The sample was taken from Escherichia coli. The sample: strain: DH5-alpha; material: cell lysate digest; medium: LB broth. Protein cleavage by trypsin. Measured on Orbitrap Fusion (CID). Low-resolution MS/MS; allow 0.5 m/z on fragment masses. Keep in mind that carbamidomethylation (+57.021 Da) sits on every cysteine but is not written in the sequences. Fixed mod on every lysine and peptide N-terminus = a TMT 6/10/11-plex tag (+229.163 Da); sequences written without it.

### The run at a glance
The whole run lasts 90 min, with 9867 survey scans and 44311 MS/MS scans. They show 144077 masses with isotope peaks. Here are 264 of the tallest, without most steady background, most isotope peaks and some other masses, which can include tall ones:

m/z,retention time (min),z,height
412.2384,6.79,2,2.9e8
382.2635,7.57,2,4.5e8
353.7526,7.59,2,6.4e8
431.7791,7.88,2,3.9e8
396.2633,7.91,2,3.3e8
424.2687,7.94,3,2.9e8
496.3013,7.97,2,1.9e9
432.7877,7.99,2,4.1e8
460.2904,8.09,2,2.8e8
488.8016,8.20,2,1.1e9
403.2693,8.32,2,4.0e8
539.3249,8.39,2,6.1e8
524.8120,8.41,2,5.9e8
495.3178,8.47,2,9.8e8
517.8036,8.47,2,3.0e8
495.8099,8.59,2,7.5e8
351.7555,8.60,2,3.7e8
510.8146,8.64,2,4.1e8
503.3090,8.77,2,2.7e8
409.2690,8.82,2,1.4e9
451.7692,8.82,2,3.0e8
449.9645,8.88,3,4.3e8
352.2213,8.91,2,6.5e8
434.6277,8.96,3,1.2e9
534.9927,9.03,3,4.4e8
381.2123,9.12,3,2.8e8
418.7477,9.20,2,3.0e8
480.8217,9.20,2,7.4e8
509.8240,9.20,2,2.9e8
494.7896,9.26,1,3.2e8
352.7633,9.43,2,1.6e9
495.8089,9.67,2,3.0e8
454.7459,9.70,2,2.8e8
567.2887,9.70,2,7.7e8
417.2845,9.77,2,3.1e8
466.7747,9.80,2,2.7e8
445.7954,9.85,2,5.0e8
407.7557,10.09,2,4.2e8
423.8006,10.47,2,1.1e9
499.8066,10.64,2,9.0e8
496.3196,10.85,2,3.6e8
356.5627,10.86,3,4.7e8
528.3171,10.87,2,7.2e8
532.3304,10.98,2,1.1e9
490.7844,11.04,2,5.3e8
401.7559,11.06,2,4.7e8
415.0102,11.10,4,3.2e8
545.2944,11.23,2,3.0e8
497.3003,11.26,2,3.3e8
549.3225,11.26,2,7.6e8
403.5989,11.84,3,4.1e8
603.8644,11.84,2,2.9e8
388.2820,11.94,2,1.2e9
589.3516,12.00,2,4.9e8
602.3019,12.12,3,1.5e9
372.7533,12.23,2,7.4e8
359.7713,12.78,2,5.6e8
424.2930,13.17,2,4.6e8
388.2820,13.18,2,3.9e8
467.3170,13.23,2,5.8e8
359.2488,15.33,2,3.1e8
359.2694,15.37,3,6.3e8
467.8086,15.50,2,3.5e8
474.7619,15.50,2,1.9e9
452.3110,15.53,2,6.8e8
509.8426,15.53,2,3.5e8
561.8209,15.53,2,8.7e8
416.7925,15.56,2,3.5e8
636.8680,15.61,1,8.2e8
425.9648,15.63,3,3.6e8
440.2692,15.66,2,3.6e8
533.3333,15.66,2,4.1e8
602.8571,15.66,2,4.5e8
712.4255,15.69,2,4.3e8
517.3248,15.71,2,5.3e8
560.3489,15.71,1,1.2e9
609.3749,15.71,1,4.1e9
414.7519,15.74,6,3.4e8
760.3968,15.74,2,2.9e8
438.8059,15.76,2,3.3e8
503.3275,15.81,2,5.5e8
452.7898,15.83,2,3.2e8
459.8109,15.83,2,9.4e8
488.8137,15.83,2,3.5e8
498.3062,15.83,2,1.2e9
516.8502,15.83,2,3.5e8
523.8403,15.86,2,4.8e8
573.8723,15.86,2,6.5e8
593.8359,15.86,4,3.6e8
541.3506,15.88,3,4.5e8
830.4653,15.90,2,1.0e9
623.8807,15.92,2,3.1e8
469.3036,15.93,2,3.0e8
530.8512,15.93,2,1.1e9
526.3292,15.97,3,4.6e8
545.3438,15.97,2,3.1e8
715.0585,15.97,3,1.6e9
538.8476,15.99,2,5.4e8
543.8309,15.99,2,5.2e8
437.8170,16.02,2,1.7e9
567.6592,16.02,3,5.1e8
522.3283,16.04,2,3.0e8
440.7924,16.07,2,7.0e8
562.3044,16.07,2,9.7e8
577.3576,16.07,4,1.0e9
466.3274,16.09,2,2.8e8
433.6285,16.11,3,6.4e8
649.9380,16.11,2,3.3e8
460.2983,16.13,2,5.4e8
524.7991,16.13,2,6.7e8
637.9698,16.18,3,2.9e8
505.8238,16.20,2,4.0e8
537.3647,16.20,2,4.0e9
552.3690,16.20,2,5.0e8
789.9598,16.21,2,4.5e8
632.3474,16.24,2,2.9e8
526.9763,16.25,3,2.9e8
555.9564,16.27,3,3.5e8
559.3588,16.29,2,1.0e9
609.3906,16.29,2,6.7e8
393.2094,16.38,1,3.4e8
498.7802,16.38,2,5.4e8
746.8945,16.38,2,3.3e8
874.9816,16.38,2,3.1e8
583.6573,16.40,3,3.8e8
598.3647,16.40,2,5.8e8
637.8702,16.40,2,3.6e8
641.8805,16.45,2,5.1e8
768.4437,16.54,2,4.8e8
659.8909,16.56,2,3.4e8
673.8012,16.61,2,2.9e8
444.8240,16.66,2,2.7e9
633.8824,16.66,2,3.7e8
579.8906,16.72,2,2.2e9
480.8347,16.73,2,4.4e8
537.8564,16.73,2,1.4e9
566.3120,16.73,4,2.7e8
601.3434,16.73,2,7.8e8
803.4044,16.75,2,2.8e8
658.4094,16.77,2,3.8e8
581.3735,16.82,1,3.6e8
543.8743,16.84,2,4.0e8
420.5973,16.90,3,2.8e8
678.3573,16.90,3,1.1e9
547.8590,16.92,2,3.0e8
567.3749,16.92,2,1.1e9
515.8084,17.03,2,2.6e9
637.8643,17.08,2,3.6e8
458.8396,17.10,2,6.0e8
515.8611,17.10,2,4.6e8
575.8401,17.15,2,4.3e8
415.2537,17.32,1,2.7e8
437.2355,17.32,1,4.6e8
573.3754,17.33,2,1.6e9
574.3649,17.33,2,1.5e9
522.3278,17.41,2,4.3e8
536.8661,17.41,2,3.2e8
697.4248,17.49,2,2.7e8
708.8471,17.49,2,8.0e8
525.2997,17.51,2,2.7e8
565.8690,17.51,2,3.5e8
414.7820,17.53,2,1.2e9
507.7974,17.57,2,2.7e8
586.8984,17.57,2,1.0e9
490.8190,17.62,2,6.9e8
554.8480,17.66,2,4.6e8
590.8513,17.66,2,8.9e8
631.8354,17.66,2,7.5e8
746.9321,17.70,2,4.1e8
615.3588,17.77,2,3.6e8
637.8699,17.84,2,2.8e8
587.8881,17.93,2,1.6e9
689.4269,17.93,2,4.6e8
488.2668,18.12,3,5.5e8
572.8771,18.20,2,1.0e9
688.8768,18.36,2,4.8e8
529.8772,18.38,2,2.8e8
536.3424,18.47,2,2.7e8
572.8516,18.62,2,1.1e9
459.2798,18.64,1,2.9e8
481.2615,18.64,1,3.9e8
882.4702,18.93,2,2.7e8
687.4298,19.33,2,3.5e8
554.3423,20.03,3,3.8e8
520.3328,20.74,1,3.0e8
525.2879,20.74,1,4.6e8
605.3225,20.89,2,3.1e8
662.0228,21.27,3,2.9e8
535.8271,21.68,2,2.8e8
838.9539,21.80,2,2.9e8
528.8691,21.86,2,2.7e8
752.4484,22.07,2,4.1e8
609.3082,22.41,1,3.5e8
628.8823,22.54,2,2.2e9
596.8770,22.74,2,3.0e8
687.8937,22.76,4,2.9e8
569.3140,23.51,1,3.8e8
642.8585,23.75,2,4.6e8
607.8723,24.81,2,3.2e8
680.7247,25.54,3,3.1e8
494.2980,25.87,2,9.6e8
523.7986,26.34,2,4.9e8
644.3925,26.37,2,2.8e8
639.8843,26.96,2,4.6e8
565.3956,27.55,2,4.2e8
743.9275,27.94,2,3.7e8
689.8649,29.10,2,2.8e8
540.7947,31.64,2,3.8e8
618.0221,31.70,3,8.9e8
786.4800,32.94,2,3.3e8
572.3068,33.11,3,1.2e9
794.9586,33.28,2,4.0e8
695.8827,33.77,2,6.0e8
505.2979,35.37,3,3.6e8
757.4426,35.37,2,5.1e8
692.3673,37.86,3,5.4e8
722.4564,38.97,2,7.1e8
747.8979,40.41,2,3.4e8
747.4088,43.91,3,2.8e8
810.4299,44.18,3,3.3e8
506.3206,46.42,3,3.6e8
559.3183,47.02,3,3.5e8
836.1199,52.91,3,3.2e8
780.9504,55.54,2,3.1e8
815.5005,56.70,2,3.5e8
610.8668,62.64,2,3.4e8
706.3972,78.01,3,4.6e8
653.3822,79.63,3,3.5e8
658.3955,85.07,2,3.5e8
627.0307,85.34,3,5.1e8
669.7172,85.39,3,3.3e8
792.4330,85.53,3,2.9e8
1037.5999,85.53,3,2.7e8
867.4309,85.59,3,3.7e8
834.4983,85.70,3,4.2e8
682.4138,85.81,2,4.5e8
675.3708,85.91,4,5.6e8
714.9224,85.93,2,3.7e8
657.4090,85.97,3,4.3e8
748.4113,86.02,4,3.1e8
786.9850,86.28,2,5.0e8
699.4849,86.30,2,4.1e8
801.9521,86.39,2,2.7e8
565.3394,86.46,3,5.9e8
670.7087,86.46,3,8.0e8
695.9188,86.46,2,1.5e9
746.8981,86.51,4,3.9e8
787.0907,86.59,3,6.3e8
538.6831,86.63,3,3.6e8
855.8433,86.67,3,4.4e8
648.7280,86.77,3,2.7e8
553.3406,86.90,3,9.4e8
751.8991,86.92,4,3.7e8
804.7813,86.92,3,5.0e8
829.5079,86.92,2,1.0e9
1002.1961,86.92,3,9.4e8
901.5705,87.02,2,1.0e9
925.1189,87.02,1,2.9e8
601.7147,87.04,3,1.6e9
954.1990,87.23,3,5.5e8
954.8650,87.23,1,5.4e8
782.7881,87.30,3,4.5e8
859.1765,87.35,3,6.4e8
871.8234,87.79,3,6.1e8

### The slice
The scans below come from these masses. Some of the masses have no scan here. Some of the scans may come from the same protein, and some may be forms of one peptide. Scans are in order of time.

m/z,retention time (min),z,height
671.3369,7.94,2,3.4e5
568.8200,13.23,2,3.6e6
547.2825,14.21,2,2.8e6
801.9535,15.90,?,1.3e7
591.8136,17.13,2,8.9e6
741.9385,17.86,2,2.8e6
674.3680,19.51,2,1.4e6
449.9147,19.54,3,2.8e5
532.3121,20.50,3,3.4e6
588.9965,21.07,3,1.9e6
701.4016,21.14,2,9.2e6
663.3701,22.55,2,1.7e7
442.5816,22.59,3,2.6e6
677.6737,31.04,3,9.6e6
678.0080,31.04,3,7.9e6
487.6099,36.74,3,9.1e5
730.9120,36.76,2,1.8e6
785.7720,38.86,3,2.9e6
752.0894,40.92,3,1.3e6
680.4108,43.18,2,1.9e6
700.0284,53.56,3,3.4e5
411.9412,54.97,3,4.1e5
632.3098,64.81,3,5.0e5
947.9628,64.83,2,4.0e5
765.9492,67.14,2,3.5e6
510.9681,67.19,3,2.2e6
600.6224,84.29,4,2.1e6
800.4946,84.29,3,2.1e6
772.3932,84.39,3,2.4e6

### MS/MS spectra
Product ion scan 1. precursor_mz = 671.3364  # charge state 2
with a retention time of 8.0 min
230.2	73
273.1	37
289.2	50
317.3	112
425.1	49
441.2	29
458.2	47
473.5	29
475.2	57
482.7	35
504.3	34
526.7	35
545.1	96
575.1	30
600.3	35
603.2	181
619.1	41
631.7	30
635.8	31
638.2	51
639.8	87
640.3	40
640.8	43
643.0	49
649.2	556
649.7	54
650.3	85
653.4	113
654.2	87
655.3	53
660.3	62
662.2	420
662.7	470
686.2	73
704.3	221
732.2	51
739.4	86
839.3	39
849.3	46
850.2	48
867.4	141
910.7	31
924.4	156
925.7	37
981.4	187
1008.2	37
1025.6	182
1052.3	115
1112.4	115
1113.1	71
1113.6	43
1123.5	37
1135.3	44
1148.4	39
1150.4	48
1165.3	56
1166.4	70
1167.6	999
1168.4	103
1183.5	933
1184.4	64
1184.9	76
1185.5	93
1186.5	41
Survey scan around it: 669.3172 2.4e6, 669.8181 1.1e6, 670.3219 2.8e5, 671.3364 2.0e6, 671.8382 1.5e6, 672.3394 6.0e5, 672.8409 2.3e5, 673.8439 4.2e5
Fragment matches: {"638.2": "y5", "739.4": "y6", "924.4": "y8", "1025.6": "y9", "317.3": "b1", "603.2": "b4", "704.3": "b5", "981.4": "b7", "1052.3": "b8", "1167.6": "b9", "273.1": "y2-NH3", "686.2": "b5-H2O", "1150.4": "b9-NH3", "289.2": "a1", "867.4": "y7 or b6", "662.2": "parent-H2O 2+", "1168.4": "b9 isotope"}
First choice: STGQTYNADR, probability 99%
Source protein: Elongation factor 4 (lepA, P60787)

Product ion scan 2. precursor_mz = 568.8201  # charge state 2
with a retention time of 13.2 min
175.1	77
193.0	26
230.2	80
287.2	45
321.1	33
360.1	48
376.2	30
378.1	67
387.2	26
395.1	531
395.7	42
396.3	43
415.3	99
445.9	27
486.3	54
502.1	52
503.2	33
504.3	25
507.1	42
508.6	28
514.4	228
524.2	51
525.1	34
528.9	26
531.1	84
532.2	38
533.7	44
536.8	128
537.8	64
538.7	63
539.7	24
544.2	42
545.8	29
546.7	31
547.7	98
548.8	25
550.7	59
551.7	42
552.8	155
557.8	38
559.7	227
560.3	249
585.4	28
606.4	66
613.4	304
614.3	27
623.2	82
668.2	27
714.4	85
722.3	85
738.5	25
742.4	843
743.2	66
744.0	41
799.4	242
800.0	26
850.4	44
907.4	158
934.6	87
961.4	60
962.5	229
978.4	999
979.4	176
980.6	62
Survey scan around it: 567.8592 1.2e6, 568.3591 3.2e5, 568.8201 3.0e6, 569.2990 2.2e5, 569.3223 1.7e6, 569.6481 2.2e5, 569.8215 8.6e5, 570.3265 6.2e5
Fragment matches: {"175.1": "y1", "395.1": "y3", "524.2": "y4", "623.2": "y5", "722.3": "y6", "850.4": "y7", "287.2": "b1", "415.3": "b2", "514.4": "b3", "613.4": "b4", "742.4": "b5", "799.4": "b6", "962.5": "b7", "321.1": "y2-NH3", "378.1": "y3-NH3", "387.2": "a2", "486.3": "a3", "585.4": "a4", "714.4": "a5", "559.7": "parent-H2O 2+", "614.3": "b4 isotope", "743.2": "b5 isotope"}
First choice: GQVVEGYR, probability 99%
Source protein: Glycerol-3-phosphate dehydrogenase [NAD(P)+] (gpsA, P0A6S9)

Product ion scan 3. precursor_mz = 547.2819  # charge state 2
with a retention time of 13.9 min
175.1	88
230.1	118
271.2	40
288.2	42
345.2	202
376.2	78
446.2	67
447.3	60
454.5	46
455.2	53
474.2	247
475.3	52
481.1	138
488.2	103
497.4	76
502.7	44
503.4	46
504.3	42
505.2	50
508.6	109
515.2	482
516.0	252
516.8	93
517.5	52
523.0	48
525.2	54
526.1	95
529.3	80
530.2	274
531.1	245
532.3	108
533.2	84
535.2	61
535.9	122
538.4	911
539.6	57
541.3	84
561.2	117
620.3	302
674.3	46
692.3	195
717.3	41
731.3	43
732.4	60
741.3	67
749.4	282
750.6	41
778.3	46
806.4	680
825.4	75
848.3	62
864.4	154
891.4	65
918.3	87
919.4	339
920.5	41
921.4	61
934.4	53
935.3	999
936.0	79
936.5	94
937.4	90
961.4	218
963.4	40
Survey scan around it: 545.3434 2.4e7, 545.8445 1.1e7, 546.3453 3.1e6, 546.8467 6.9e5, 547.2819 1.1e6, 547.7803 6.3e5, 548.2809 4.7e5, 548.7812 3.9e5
Fragment matches: {"175.1": "y1", "288.2": "y2", "620.3": "y5", "749.4": "y6", "345.2": "b1", "474.2": "b2", "561.2": "b3", "692.3": "b4", "806.4": "b5", "919.4": "b6", "271.2": "y2-NH3", "731.3": "y6-H2O", "732.4": "y6-NH3", "674.3": "b4-H2O", "446.2": "a2", "891.4": "a6", "533.2": "y4 or a3", "538.4": "parent-H2O 2+", "475.3": "b2 isotope", "920.5": "b6 isotope"}
First choice: DESMNIR, probability 98%
Source protein: NADH-quinone oxidoreductase subunit F (nuoF, P31979)

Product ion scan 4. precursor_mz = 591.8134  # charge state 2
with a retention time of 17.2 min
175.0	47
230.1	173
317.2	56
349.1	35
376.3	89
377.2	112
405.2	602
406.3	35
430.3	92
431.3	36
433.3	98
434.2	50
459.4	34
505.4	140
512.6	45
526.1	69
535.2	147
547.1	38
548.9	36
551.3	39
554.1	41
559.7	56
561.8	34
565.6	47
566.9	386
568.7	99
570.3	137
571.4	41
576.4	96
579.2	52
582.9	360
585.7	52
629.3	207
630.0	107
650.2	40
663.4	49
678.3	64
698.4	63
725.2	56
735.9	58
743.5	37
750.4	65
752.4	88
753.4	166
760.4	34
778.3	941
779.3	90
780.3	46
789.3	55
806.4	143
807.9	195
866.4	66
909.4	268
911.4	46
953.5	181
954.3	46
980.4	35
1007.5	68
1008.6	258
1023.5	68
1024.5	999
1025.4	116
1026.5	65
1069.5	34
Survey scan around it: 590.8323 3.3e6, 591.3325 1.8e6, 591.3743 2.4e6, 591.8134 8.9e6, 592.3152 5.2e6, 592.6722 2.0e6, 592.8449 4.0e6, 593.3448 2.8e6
Fragment matches: {"175.0": "y1", "405.2": "y3", "678.3": "y6", "806.4": "y7", "377.2": "b1", "505.4": "b2", "576.4": "b3", "663.4": "b4", "778.3": "b5", "909.4": "b6", "1008.6": "b7", "789.3": "y7-NH3", "760.4": "b5-H2O", "349.1": "a1", "750.4": "a5", "582.9": "parent-H2O 2+", "406.3": "y3 isotope", "779.3": "b5 isotope"}
First choice: FQASDMVR, probability 99%
Source protein: Elongation factor 4 (lepA, P60787)

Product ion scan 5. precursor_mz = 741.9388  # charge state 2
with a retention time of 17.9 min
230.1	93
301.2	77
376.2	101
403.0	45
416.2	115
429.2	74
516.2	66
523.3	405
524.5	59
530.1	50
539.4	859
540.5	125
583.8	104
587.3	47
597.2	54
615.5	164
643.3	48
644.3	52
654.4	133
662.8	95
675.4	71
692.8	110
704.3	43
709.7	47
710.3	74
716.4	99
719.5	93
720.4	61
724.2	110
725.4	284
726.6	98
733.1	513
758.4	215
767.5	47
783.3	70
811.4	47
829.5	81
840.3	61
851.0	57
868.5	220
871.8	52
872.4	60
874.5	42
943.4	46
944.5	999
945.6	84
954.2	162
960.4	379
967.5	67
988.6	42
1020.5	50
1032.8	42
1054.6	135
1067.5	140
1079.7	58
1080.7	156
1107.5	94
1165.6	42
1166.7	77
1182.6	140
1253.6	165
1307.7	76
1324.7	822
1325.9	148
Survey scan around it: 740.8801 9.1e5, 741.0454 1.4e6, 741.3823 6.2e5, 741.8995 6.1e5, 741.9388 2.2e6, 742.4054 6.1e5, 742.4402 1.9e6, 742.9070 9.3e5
Fragment matches: {"376.2": "y1", "539.4": "y2", "654.4": "y3", "767.5": "y4", "868.5": "y5", "967.5": "y6", "1054.6": "y7", "1182.6": "y8", "301.2": "b1", "429.2": "b2", "516.2": "b3", "615.5": "b4", "716.4": "b5", "829.5": "b6", "944.5": "b7", "1107.5": "b8", "1165.6": "y8-NH3", "811.4": "b6-H2O", "587.3": "a4", "1079.7": "a8", "733.1": "parent-H2O 2+", "540.5": "y2 isotope", "945.6": "b7 isotope"}
First choice: AQSVTLDYK, probability 99%
Source protein: Elongation factor 4 (lepA, P60787)

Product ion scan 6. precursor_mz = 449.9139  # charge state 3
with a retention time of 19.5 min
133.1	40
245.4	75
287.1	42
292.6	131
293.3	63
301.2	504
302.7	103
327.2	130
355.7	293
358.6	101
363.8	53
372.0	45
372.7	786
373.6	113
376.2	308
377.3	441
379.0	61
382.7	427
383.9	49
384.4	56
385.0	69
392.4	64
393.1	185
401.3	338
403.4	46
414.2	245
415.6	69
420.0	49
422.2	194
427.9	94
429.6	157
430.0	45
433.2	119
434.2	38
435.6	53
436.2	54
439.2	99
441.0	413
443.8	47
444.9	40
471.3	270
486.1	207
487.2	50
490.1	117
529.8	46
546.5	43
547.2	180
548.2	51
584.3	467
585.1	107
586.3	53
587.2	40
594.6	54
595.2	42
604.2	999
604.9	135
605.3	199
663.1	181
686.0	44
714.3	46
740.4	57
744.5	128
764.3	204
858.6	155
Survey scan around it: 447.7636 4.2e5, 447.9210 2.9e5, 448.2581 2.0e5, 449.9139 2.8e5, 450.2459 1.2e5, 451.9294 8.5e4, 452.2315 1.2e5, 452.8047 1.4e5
Fragment matches: {"377.3": "y3", "490.1": "y4", "547.2": "y5", "604.2": "y6", "302.7": "y6 2+", "764.3": "y7", "382.7": "y7 2+", "439.2": "y8 2+", "471.3": "b2", "584.3": "b3", "744.5": "b4", "372.7": "b4 2+", "401.3": "b5 2+", "858.6": "b6", "429.6": "b6 2+", "486.1": "b7 2+", "529.8": "b8 2+", "548.2": "y5 isotope", "585.1": "b3 isotope"}
First choice: IQICGGLSDR, probability 99%
Source protein: Elongation factor 4 (lepA, P60787)

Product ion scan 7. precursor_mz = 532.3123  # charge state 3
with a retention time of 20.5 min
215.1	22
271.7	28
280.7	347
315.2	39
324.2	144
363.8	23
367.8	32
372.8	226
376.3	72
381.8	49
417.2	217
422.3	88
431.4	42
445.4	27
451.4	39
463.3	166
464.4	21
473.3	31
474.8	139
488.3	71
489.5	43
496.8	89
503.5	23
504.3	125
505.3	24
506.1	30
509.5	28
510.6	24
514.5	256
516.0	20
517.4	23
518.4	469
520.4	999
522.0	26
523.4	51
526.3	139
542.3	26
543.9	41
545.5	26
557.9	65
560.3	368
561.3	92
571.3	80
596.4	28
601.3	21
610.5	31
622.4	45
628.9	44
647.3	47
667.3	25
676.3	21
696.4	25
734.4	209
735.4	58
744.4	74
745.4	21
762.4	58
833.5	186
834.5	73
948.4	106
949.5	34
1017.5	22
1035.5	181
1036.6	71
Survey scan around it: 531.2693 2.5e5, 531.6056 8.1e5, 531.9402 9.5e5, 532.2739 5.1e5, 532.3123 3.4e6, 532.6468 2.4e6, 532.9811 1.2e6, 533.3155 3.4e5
Fragment matches: {"376.3": "y1", "463.3": "y2", "560.3": "y3", "280.7": "y3 2+", "647.3": "y4", "324.2": "y4 2+", "762.4": "y5", "381.8": "y5 2+", "571.3": "b3", "734.4": "b4", "833.5": "b5", "417.2": "b5 2+", "948.4": "b6", "474.8": "b6 2+", "1035.5": "b7", "518.4": "b7 2+", "445.4": "y2-H2O", "542.3": "y3-H2O", "744.4": "y5-H2O", "372.8": "y5-H2O 2+", "422.3": "y6-H2O 2+", "1017.5": "b7-H2O", "526.3": "parent-H2O 3+", "464.4": "y2 isotope", "561.3": "y3 isotope", "735.4": "b4 isotope", "834.5": "b5 isotope", "949.5": "b6 isotope", "1036.6": "b7 isotope"}
First choice: EVIYVDSPSK, probability 99%
Source protein: Elongation factor 4 (lepA, P60787)

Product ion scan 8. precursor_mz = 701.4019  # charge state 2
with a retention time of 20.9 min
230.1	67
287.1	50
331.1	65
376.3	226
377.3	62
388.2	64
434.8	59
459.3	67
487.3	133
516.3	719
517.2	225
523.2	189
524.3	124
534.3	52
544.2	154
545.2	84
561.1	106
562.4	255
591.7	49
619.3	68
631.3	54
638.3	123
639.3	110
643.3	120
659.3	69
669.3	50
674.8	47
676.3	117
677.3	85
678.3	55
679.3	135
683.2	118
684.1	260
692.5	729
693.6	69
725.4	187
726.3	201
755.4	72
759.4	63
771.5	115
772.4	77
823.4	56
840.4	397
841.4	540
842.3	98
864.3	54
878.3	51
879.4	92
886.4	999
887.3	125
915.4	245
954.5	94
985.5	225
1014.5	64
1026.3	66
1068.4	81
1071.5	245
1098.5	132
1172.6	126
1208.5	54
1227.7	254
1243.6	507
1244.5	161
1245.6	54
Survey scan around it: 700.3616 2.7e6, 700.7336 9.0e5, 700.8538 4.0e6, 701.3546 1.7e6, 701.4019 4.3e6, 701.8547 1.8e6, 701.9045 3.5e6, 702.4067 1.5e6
Fragment matches: {"516.3": "y4", "631.3": "y5", "759.4": "y6", "915.4": "y8", "1014.5": "y9", "1071.5": "y10", "331.1": "b1", "388.2": "b2", "487.3": "b3", "544.2": "b4", "643.3": "b5", "771.5": "b6", "886.4": "b7", "985.5": "b8", "1098.5": "b9", "1227.7": "b10", "287.1": "y2-NH3", "840.4": "y7-H2O", "841.4": "y7-NH3", "459.3": "a3", "692.5": "parent-H2O 2+", "517.2": "y4 isotope", "842.3": "y7-NH3 isotope", "887.3": "b7 isotope"}
First choice: TGVGVQDVLER, probability 99%
Source protein: Elongation factor 4 (lepA, P60787)

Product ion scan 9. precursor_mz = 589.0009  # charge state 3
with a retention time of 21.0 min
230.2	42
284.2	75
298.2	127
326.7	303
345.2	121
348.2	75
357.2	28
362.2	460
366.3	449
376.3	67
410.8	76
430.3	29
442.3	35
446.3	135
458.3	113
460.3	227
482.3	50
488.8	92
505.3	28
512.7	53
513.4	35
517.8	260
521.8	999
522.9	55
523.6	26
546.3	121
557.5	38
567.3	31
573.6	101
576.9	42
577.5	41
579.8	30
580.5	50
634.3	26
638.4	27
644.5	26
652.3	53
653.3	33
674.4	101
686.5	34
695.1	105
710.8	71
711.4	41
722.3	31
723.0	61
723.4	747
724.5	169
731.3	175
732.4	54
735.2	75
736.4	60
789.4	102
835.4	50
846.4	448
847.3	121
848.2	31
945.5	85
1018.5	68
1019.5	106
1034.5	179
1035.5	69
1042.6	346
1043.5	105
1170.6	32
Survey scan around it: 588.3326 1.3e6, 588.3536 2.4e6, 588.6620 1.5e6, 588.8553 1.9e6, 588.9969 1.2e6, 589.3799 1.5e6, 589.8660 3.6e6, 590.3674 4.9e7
Fragment matches: {"460.3": "y4", "674.4": "y6", "789.4": "y7", "846.4": "y8", "945.5": "y9", "1042.6": "y10", "521.8": "y10 2+", "557.5": "y11 2+", "1170.6": "y12", "710.8": "y14 2+", "345.2": "b1", "458.3": "b2", "298.2": "b3 2+", "652.3": "b4", "326.7": "b4 2+", "723.4": "b5", "362.2": "b5 2+", "410.8": "b6 2+", "488.8": "b8 2+", "546.3": "b9 2+", "442.3": "y4-H2O", "634.3": "b4-H2O", "695.1": "b12-H2O 2+", "430.3": "a2", "567.3": "a3", "724.5": "b5 isotope", "847.3": "y8 isotope", "1043.5": "y10 isotope"}
First choice: DIHGAPVGDTLTLAR, probability 99%
Source protein: Elongation factor 4 (lepA, P60787)

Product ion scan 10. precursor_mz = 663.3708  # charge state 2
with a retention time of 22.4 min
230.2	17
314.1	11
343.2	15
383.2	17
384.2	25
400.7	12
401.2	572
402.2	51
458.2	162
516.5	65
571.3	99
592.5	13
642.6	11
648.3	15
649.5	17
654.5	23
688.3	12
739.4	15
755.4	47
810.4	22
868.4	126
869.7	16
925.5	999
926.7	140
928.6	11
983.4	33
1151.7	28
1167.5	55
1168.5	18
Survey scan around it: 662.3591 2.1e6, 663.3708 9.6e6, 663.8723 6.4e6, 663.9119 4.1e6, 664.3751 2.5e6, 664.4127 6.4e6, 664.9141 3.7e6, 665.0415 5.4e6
Fragment matches: {"401.2": "y3", "755.4": "y7", "868.4": "y8", "983.4": "y9", "343.2": "b1", "458.2": "b2", "571.3": "b3", "739.4": "b5", "810.4": "b6", "925.5": "b7", "1151.7": "b9", "384.2": "y3-NH3", "654.5": "parent-H2O 2+", "402.2": "y3 isotope", "926.7": "b7 isotope"}
First choice: IDLPAADPER, probability 99%
Source protein: Elongation factor 4 (lepA, P60787)

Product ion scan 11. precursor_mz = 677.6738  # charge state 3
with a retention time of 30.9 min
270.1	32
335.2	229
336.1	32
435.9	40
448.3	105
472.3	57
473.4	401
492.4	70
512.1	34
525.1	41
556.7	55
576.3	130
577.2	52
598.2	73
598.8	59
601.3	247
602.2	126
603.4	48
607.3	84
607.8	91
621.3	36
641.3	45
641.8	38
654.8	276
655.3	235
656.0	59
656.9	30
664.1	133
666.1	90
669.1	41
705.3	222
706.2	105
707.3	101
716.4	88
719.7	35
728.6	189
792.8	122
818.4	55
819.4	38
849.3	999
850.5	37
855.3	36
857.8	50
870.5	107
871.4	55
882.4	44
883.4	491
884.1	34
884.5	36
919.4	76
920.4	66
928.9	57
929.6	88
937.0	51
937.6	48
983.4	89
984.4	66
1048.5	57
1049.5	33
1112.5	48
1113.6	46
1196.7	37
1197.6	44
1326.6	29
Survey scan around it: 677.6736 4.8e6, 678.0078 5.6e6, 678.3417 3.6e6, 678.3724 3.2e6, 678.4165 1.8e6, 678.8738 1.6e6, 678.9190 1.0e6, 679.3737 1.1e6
Fragment matches: {"335.2": "y2", "448.3": "y3", "576.3": "y4", "705.3": "y5", "818.4": "y6", "919.4": "y7", "1048.5": "y8", "473.4": "b3", "601.3": "b4", "870.5": "b7", "983.4": "b8", "492.4": "b8 2+", "1112.5": "b9", "556.7": "b9 2+", "607.3": "b10 2+", "1326.6": "b11", "664.1": "b11 2+", "728.6": "b12 2+", "792.8": "b13 2+", "849.3": "b14 2+", "928.9": "b15 2+", "654.8": "b11-H2O 2+", "577.2": "y4 isotope", "602.2": "b4 isotope", "706.2": "y5 isotope", "819.4": "y6 isotope", "871.4": "b7 isotope", "984.4": "b8 isotope", "1049.5": "y8 isotope"}
First choice: GEGQPGDIETLEQLCR, probability 99%
Source protein: NADH-quinone oxidoreductase subunit F (nuoF, P31979)

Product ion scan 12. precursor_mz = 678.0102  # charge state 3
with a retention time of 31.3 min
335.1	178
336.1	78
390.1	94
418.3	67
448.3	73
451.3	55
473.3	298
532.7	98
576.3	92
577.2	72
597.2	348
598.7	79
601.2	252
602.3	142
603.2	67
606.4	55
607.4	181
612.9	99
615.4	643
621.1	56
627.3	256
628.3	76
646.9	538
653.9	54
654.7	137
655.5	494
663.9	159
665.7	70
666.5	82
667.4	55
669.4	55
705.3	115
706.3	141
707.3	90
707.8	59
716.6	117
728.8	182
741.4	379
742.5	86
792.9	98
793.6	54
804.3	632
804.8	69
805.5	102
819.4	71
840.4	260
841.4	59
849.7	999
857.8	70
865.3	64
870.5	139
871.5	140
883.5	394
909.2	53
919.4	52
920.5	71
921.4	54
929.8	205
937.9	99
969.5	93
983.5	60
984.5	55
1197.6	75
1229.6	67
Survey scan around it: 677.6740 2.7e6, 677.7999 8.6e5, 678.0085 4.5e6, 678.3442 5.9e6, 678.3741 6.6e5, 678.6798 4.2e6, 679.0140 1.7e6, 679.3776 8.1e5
Against scan 11, this peptide measures about 1.01 Da heavier. Shared peaks include scan 11's b8, b10 2+, b11 2+, b12 2+, b13 2+, b14 2+, y2 and y3.
Fragment matches: {"335.1": "y2", "448.3": "y3", "706.3": "y5", "819.4": "y6", "716.6": "y12 2+", "473.3": "b3", "601.2": "b4", "870.5": "b7", "983.5": "b8", "607.4": "b10 2+", "663.9": "b11 2+", "728.8": "b12 2+", "792.9": "b13 2+", "849.7": "b14 2+", "929.8": "b15 2+", "654.7": "b11-H2O 2+", "840.4": "b14-H2O 2+"}
First choice: GEGQPGDIETLEQ[+0.9840]LCR, probability 55%; else GEGQPGDIETLEQLCR via the M+1 peak, probability 25%
Source protein: NADH-quinone oxidoreductase subunit F (nuoF, P31979), if the peptide is right

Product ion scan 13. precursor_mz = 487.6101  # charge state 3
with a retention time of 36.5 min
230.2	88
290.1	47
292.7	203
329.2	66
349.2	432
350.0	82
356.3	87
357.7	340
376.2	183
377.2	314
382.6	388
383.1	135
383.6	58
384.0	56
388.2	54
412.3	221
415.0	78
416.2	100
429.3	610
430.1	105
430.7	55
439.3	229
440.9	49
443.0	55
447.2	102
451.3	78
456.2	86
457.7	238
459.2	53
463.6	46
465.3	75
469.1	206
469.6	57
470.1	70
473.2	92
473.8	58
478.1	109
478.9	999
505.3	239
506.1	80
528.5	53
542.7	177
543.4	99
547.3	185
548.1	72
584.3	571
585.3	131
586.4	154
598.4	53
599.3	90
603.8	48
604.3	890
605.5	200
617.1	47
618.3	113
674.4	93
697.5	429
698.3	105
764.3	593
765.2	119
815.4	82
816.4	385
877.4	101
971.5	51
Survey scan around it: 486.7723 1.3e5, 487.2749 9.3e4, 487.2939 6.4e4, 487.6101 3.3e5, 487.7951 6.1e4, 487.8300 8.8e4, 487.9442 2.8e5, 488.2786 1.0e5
Against scan 6, the neutral mass is about 113.09 Da heavier. Recurring here: scan 6's y3, y5, y6, y7, y7 2+ and y8 2+. Shifted by that mass, divided by the ion's charge: that scan's b2 to 584.3 (b3 here), b3 to 697.5 (b4 here), b4 2+ to 429.3 (b5 2+ here), b5 2+ to 457.7 (b6 2+ here), b6 to 971.5 (b7 here).
Fragment matches: {"290.1": "y2", "377.2": "y3", "547.3": "y5", "604.3": "y6", "764.3": "y7", "382.6": "y7 2+", "877.4": "y8", "439.3": "y8 2+", "456.2": "b2", "584.3": "b3", "697.5": "b4", "349.2": "b4 2+", "429.3": "b5 2+", "457.7": "b6 2+", "971.5": "b7", "542.7": "b8 2+", "586.4": "b9 2+", "473.2": "y4-NH3", "548.1": "y5 isotope", "585.3": "b3 isotope", "605.5": "y6 isotope", "698.3": "b4 isotope", "765.2": "y7 isotope"}
First choice: IIQICGGLSDR, probability 99%
Source protein: Elongation factor 4 (lepA, P60787)

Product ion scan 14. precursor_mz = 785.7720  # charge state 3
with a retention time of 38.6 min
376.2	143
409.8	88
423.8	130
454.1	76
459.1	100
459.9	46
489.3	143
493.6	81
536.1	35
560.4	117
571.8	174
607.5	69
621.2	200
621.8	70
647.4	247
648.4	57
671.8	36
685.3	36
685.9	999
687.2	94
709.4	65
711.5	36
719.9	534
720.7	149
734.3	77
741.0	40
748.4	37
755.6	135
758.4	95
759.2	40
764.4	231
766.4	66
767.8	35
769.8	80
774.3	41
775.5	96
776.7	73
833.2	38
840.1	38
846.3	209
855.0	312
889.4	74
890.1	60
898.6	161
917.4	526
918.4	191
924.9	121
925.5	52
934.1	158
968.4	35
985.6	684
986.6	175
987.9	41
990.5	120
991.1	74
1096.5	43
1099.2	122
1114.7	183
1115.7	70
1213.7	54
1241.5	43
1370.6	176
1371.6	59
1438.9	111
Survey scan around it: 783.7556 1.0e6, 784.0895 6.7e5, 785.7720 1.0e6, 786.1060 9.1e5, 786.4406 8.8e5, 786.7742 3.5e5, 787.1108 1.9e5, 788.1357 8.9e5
Fragment matches: {"376.2": "y1", "489.3": "y2", "560.4": "y3", "647.4": "y4", "775.5": "y5", "985.6": "y7", "493.6": "y7 2+", "1114.7": "y8", "1213.7": "y9", "607.5": "y9 2+", "671.8": "y11 2+", "1438.9": "y12", "719.9": "y12 2+", "755.6": "y13 2+", "709.4": "b4", "846.3": "b5", "423.8": "b5 2+", "917.4": "b6", "459.1": "b6 2+", "571.8": "b9 2+", "1241.5": "b10", "621.8": "b10 2+", "1370.6": "b11", "685.9": "b11 2+", "734.3": "b12 2+", "855.0": "b14 2+", "898.6": "b15 2+", "934.1": "b16 2+", "990.5": "b17 2+", "758.4": "y5-NH3", "924.9": "b16-H2O 2+", "648.4": "y4 isotope", "918.4": "b6 isotope", "986.6": "y7 isotope", "1115.7": "y8 isotope", "1371.6": "b11 isotope"}
First choice: TFCAHAPGAVEPLQSAIK, probability 99%
Source protein: NADH-quinone oxidoreductase subunit F (nuoF, P31979)

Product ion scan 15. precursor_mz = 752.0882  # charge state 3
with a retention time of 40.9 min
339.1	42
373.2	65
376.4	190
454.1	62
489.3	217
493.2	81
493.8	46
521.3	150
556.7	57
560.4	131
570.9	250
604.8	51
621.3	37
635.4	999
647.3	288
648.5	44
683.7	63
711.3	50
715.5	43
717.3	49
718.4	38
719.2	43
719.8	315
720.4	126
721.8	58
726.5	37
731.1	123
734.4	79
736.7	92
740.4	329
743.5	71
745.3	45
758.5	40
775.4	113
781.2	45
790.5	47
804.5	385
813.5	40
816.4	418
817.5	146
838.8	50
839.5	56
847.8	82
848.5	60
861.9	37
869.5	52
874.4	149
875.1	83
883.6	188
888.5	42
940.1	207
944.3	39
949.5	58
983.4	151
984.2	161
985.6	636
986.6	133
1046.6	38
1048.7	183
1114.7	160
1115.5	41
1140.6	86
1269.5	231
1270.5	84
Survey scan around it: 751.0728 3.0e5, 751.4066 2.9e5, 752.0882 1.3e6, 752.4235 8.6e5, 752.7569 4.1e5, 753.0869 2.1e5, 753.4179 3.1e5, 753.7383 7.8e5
Against scan 14, the neutral mass is about 101.05 Da lighter. Shared peaks include scan 14's y2, y3, y4, y5, y7, y7 2+, y8 and y12 2+. Shifted by that mass, divided by the ion's charge: that scan's b5 to 745.3 (b4 here), b5 2+ to 373.2 (b4 2+ here), b6 to 816.4 (b5 here), b9 2+ to 521.3 (b8 2+ here), b10 to 1140.6 (b9 here).
Fragment matches: {"376.4": "y1", "489.3": "y2", "560.4": "y3", "647.3": "y4", "775.4": "y5", "888.5": "y6", "985.6": "y7", "493.2": "y7 2+", "1114.7": "y8", "719.8": "y12 2+", "745.3": "b4", "373.2": "b4 2+", "816.4": "b5", "521.3": "b8 2+", "1140.6": "b9", "570.9": "b9 2+", "1269.5": "b10", "635.4": "b10 2+", "683.7": "b11 2+", "740.4": "b12 2+", "804.5": "b13 2+", "847.8": "b14 2+", "883.6": "b15 2+", "940.1": "b16 2+", "758.5": "y5-NH3", "874.4": "b15-H2O 2+", "717.3": "a4", "648.5": "y4 isotope", "817.5": "b5 isotope", "986.6": "y7 isotope", "1270.5": "b10 isotope"}
First choice: FCAHAPGAVEPLQSAIK, probability 99%
Source protein: NADH-quinone oxidoreductase subunit F (nuoF, P31979)

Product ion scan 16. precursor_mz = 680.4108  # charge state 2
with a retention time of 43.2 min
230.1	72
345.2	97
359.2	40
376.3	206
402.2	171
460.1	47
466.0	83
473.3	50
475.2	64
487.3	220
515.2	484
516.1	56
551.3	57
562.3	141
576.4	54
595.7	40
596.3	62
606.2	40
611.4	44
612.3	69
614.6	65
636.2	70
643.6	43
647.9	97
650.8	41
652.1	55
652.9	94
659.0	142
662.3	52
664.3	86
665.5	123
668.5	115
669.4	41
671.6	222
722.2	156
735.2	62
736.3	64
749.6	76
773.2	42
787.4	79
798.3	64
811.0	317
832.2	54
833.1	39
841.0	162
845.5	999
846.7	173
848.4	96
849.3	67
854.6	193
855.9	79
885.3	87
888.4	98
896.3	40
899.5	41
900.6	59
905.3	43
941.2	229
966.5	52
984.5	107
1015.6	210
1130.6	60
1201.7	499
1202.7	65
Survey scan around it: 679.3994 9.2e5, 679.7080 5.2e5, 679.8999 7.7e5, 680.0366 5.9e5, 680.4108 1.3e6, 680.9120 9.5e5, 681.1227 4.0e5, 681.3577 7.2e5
Fragment matches: {"376.3": "y1", "475.2": "y2", "562.3": "y3", "845.5": "y5", "1015.6": "y7", "345.2": "b1", "402.2": "b2", "515.2": "b3", "612.3": "b4", "798.3": "b5", "885.3": "b6", "984.5": "b7", "359.2": "y1-NH3", "966.5": "b7-H2O", "487.3": "a3", "671.6": "parent-H2O 2+", "516.1": "b3 isotope", "846.7": "y5 isotope"}
First choice: DGLPWSVK, probability 99%
Source protein: NADH-quinone oxidoreductase subunit F (nuoF, P31979)

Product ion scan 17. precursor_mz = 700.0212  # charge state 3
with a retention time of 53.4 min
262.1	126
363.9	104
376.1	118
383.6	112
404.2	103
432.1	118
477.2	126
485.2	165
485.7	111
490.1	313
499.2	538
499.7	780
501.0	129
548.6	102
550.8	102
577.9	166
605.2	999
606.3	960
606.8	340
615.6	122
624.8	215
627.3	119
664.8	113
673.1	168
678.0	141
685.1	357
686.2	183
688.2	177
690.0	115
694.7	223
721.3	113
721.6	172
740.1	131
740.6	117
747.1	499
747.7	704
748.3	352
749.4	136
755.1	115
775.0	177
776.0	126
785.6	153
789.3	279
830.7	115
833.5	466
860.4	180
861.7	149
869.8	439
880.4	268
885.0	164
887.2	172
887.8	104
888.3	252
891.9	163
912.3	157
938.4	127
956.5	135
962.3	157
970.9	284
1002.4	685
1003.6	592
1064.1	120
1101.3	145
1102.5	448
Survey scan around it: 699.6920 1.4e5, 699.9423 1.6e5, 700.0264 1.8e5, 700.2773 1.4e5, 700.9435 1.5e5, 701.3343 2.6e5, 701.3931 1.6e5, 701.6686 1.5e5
Fragment matches: {"262.1": "y2", "490.1": "y4", "740.1": "y6", "887.2": "y7", "1002.4": "y8", "747.7": "y13 2+", "605.2": "b3", "860.4": "b6", "499.7": "b7 2+", "869.8": "b13 2+", "962.3": "b15 2+"}
First choice: FIDTPGHVDFSYEVSR, probability 99%
Source protein: Elongation factor 4 (lepA, P60787)

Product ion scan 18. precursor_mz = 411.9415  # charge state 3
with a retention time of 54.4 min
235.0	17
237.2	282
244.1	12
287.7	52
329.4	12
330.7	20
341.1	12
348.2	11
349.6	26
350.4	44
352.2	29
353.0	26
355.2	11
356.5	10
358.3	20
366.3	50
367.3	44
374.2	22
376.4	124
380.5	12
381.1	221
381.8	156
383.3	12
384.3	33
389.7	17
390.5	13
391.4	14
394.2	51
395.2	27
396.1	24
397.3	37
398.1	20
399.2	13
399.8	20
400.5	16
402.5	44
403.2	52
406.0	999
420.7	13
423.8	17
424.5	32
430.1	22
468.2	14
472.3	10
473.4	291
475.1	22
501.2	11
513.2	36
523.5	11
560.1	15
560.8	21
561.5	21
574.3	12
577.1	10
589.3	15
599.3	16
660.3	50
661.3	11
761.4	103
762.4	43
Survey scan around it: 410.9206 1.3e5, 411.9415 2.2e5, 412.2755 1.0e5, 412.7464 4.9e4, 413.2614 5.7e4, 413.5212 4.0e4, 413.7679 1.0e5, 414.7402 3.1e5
Fragment matches: {"376.4": "y1", "473.4": "y2", "237.2": "y2 2+", "513.2": "b3", "660.3": "b4", "761.4": "b5", "381.1": "b5 2+", "406.0": "parent-H2O 3+", "661.3": "b4 isotope", "762.4": "b5 isotope"}
First choice: LGIFTPK, probability 95%
Source protein: Elongation factor 4 (lepA, P60787)

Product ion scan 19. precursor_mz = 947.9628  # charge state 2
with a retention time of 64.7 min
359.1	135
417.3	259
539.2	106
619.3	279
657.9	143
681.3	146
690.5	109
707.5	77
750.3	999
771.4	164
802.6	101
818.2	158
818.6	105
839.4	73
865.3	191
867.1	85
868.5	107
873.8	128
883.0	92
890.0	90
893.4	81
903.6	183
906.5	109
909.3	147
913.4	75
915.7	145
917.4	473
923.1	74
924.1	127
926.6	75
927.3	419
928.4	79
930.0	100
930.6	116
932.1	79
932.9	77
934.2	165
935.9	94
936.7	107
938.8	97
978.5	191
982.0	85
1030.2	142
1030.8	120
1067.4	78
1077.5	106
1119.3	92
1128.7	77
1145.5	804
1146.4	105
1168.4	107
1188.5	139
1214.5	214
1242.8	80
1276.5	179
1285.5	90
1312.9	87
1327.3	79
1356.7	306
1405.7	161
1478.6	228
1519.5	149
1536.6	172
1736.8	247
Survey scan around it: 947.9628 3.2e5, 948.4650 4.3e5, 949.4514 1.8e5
Fragment matches: {"417.3": "y3", "750.3": "y6", "865.3": "y7", "978.5": "y8", "1077.5": "y9", "539.2": "y9 2+", "1276.5": "y11", "1405.7": "y12", "1536.6": "y13", "359.1": "b1", "619.3": "b3", "690.5": "b4", "818.2": "b5", "917.4": "b6", "1145.5": "b8", "1478.6": "b11", "1188.5": "y10-NH3", "1128.7": "b8-NH3", "1214.5": "b9-H2O", "938.8": "parent-H2O 2+", "1146.4": "b8 isotope"}
First choice: EMEAQVLDSMDLER, probability 99%
Source protein: Elongation factor 4 (lepA, P60787)

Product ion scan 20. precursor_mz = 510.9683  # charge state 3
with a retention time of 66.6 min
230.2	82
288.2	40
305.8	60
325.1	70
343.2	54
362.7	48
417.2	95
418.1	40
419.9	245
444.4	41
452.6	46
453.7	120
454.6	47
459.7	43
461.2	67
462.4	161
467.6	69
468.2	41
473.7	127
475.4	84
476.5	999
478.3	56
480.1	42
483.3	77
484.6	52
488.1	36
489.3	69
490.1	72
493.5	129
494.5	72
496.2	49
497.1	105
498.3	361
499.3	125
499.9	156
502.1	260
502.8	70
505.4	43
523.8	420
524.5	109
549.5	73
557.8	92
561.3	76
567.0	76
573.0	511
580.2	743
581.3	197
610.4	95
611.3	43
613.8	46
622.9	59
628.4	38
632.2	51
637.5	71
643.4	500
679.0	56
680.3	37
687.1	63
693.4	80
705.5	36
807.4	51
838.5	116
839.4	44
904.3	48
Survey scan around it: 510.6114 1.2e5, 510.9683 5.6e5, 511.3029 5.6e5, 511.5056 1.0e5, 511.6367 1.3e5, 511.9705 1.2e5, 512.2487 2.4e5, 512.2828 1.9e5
Fragment matches: {"288.2": "y2", "417.2": "y3", "580.2": "y4", "693.4": "y5", "807.4": "y6", "461.2": "y7 2+", "343.2": "b1", "610.4": "b4", "362.7": "b5 2+", "838.5": "b6", "419.9": "b6 2+", "476.5": "b7 2+", "557.8": "b8 2+", "483.3": "a3", "581.3": "y4 isotope", "611.3": "b4 isotope", "839.4": "b6 isotope"}
First choice: LPAVNNIYELR, probability 99%
Source protein: Elongation factor 4 (lepA, P60787)

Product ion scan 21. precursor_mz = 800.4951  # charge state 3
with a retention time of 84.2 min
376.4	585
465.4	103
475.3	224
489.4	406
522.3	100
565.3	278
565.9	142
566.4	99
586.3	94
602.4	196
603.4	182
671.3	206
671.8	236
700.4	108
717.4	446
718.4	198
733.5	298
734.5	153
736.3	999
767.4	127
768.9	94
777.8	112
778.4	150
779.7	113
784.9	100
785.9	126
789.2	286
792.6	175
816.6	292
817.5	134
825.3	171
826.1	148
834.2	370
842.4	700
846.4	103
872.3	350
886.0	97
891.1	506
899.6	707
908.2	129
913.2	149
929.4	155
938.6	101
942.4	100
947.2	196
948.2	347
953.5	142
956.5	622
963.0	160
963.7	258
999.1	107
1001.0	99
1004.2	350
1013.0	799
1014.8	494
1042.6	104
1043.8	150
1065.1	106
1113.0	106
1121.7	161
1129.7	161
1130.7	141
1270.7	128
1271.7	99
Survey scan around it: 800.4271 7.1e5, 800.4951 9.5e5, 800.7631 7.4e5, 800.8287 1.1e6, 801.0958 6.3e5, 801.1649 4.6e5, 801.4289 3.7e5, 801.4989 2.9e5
Fragment matches: {"376.4": "y1", "475.3": "y2", "717.4": "y4", "816.6": "y5", "1270.7": "y9", "872.3": "b4", "1042.6": "b6", "1129.7": "b7", "565.3": "b7 2+", "671.3": "b9 2+", "792.6": "b11 2+", "842.4": "b12 2+", "963.0": "b14 2+", "1013.0": "b15 2+", "586.3": "y3-NH3", "700.4": "y4-NH3", "465.4": "b5 2+ or y6 2+", "736.3": "y11 2+ or b10 2+", "718.4": "y4 isotope", "817.5": "y5 isotope", "1130.7": "b7 isotope", "1271.7": "y9 isotope"}
First choice: KALTGLSPDEIVNQVK, probability 99%
Source protein: NADH-quinone oxidoreductase subunit F (nuoF, P31979)

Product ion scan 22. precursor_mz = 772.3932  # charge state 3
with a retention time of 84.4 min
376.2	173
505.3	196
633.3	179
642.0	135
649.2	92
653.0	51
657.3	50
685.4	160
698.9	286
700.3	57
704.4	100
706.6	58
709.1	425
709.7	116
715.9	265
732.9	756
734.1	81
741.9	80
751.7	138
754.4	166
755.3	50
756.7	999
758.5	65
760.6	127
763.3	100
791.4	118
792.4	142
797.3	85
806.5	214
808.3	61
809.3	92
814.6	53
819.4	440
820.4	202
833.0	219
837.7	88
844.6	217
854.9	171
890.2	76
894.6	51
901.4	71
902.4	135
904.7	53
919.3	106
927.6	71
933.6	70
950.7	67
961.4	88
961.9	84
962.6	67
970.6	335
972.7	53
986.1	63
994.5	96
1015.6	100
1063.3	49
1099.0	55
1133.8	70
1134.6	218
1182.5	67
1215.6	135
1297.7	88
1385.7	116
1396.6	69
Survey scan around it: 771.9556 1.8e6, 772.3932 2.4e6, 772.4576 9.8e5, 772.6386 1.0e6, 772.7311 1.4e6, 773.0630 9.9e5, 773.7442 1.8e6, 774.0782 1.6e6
Fragment matches: {"376.2": "y1", "505.3": "y2", "633.3": "y3", "704.4": "y4", "791.4": "y5", "919.3": "y6", "1133.8": "y8", "809.3": "b5", "994.5": "b7", "1182.5": "b9", "1297.7": "b10", "649.2": "b10 2+", "1396.6": "b11", "698.9": "b11 2+", "763.3": "b12 2+", "806.5": "b13 2+", "970.6": "b16 2+", "901.4": "y6-H2O", "902.4": "y6-NH3", "797.3": "b13-H2O 2+", "833.0": "b14-H2O 2+"}
First choice: FGMMLGQGMDVQSAQEK, probability 99%
Source protein: Glycerol-3-phosphate dehydrogenase [NAD(P)+] (gpsA, P0A6S9)

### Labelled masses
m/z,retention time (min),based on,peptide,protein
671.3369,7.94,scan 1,STGQTYNADR,lepA
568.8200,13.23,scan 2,GQVVEGYR,gpsA
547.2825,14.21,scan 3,DESMNIR,nuoF
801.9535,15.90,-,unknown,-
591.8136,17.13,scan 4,FQASDMVR,lepA
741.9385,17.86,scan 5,AQSVTLDYK,lepA
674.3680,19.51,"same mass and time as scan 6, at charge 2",IQICGGLSDR,lepA
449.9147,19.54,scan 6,IQICGGLSDR,lepA
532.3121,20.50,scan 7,EVIYVDSPSK,lepA
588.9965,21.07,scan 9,DIHGAPVGDTLTLAR,lepA
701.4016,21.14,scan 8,TGVGVQDVLER,lepA
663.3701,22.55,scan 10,IDLPAADPER,lepA
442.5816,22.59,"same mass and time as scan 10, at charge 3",IDLPAADPER,lepA
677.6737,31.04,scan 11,GEGQPGDIETLEQLCR,nuoF
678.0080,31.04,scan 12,GEGQPGDIETLEQ[+0.9840]LCR (uncertain),"nuoF, if the peptide is right"
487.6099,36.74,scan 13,IIQICGGLSDR,lepA
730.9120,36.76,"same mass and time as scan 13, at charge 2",IIQICGGLSDR,lepA
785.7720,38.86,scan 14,TFCAHAPGAVEPLQSAIK,nuoF
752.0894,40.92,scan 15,FCAHAPGAVEPLQSAIK,nuoF
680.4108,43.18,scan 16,DGLPWSVK,nuoF
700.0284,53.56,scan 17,FIDTPGHVDFSYEVSR,lepA
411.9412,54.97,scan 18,LGIFTPK,lepA
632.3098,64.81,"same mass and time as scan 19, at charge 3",EMEAQVLDSMDLER,lepA
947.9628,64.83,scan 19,EMEAQVLDSMDLER,lepA
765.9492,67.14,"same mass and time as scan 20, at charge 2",LPAVNNIYELR,lepA
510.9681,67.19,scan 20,LPAVNNIYELR,lepA
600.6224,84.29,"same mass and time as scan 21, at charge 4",KALTGLSPDEIVNQVK,nuoF
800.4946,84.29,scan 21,KALTGLSPDEIVNQVK,nuoF
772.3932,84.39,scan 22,FGMMLGQGMDVQSAQEK,gpsA

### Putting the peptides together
- Scans 1, 4, 5, 6, 7, 8, 9, 10, 13, 17, 18, 19 and 20: 13 peptides of Elongation factor 4 (lepA, P60787). These scans cover residues 24-48, 56-64, 75-90, 133-142, 165-175, 227-243, 264-278, 380-400 and 475-482 of its 599 residues.
- Scans 2 and 22: 2 peptides of Glycerol-3-phosphate dehydrogenase [NAD(P)+] (gpsA, P0A6S9). These scans cover residues 263-279 and 281-288 of its 339 residues.
- Scans 3, 11, 14, 15, 16 and 21: 6 peptides of NADH-quinone oxidoreductase subunit F (nuoF, P31979). These scans cover residues 40-55, 79-85, 359-366, 374-389 and 396-413 of its 445 residues. Scan 12 may belong here too.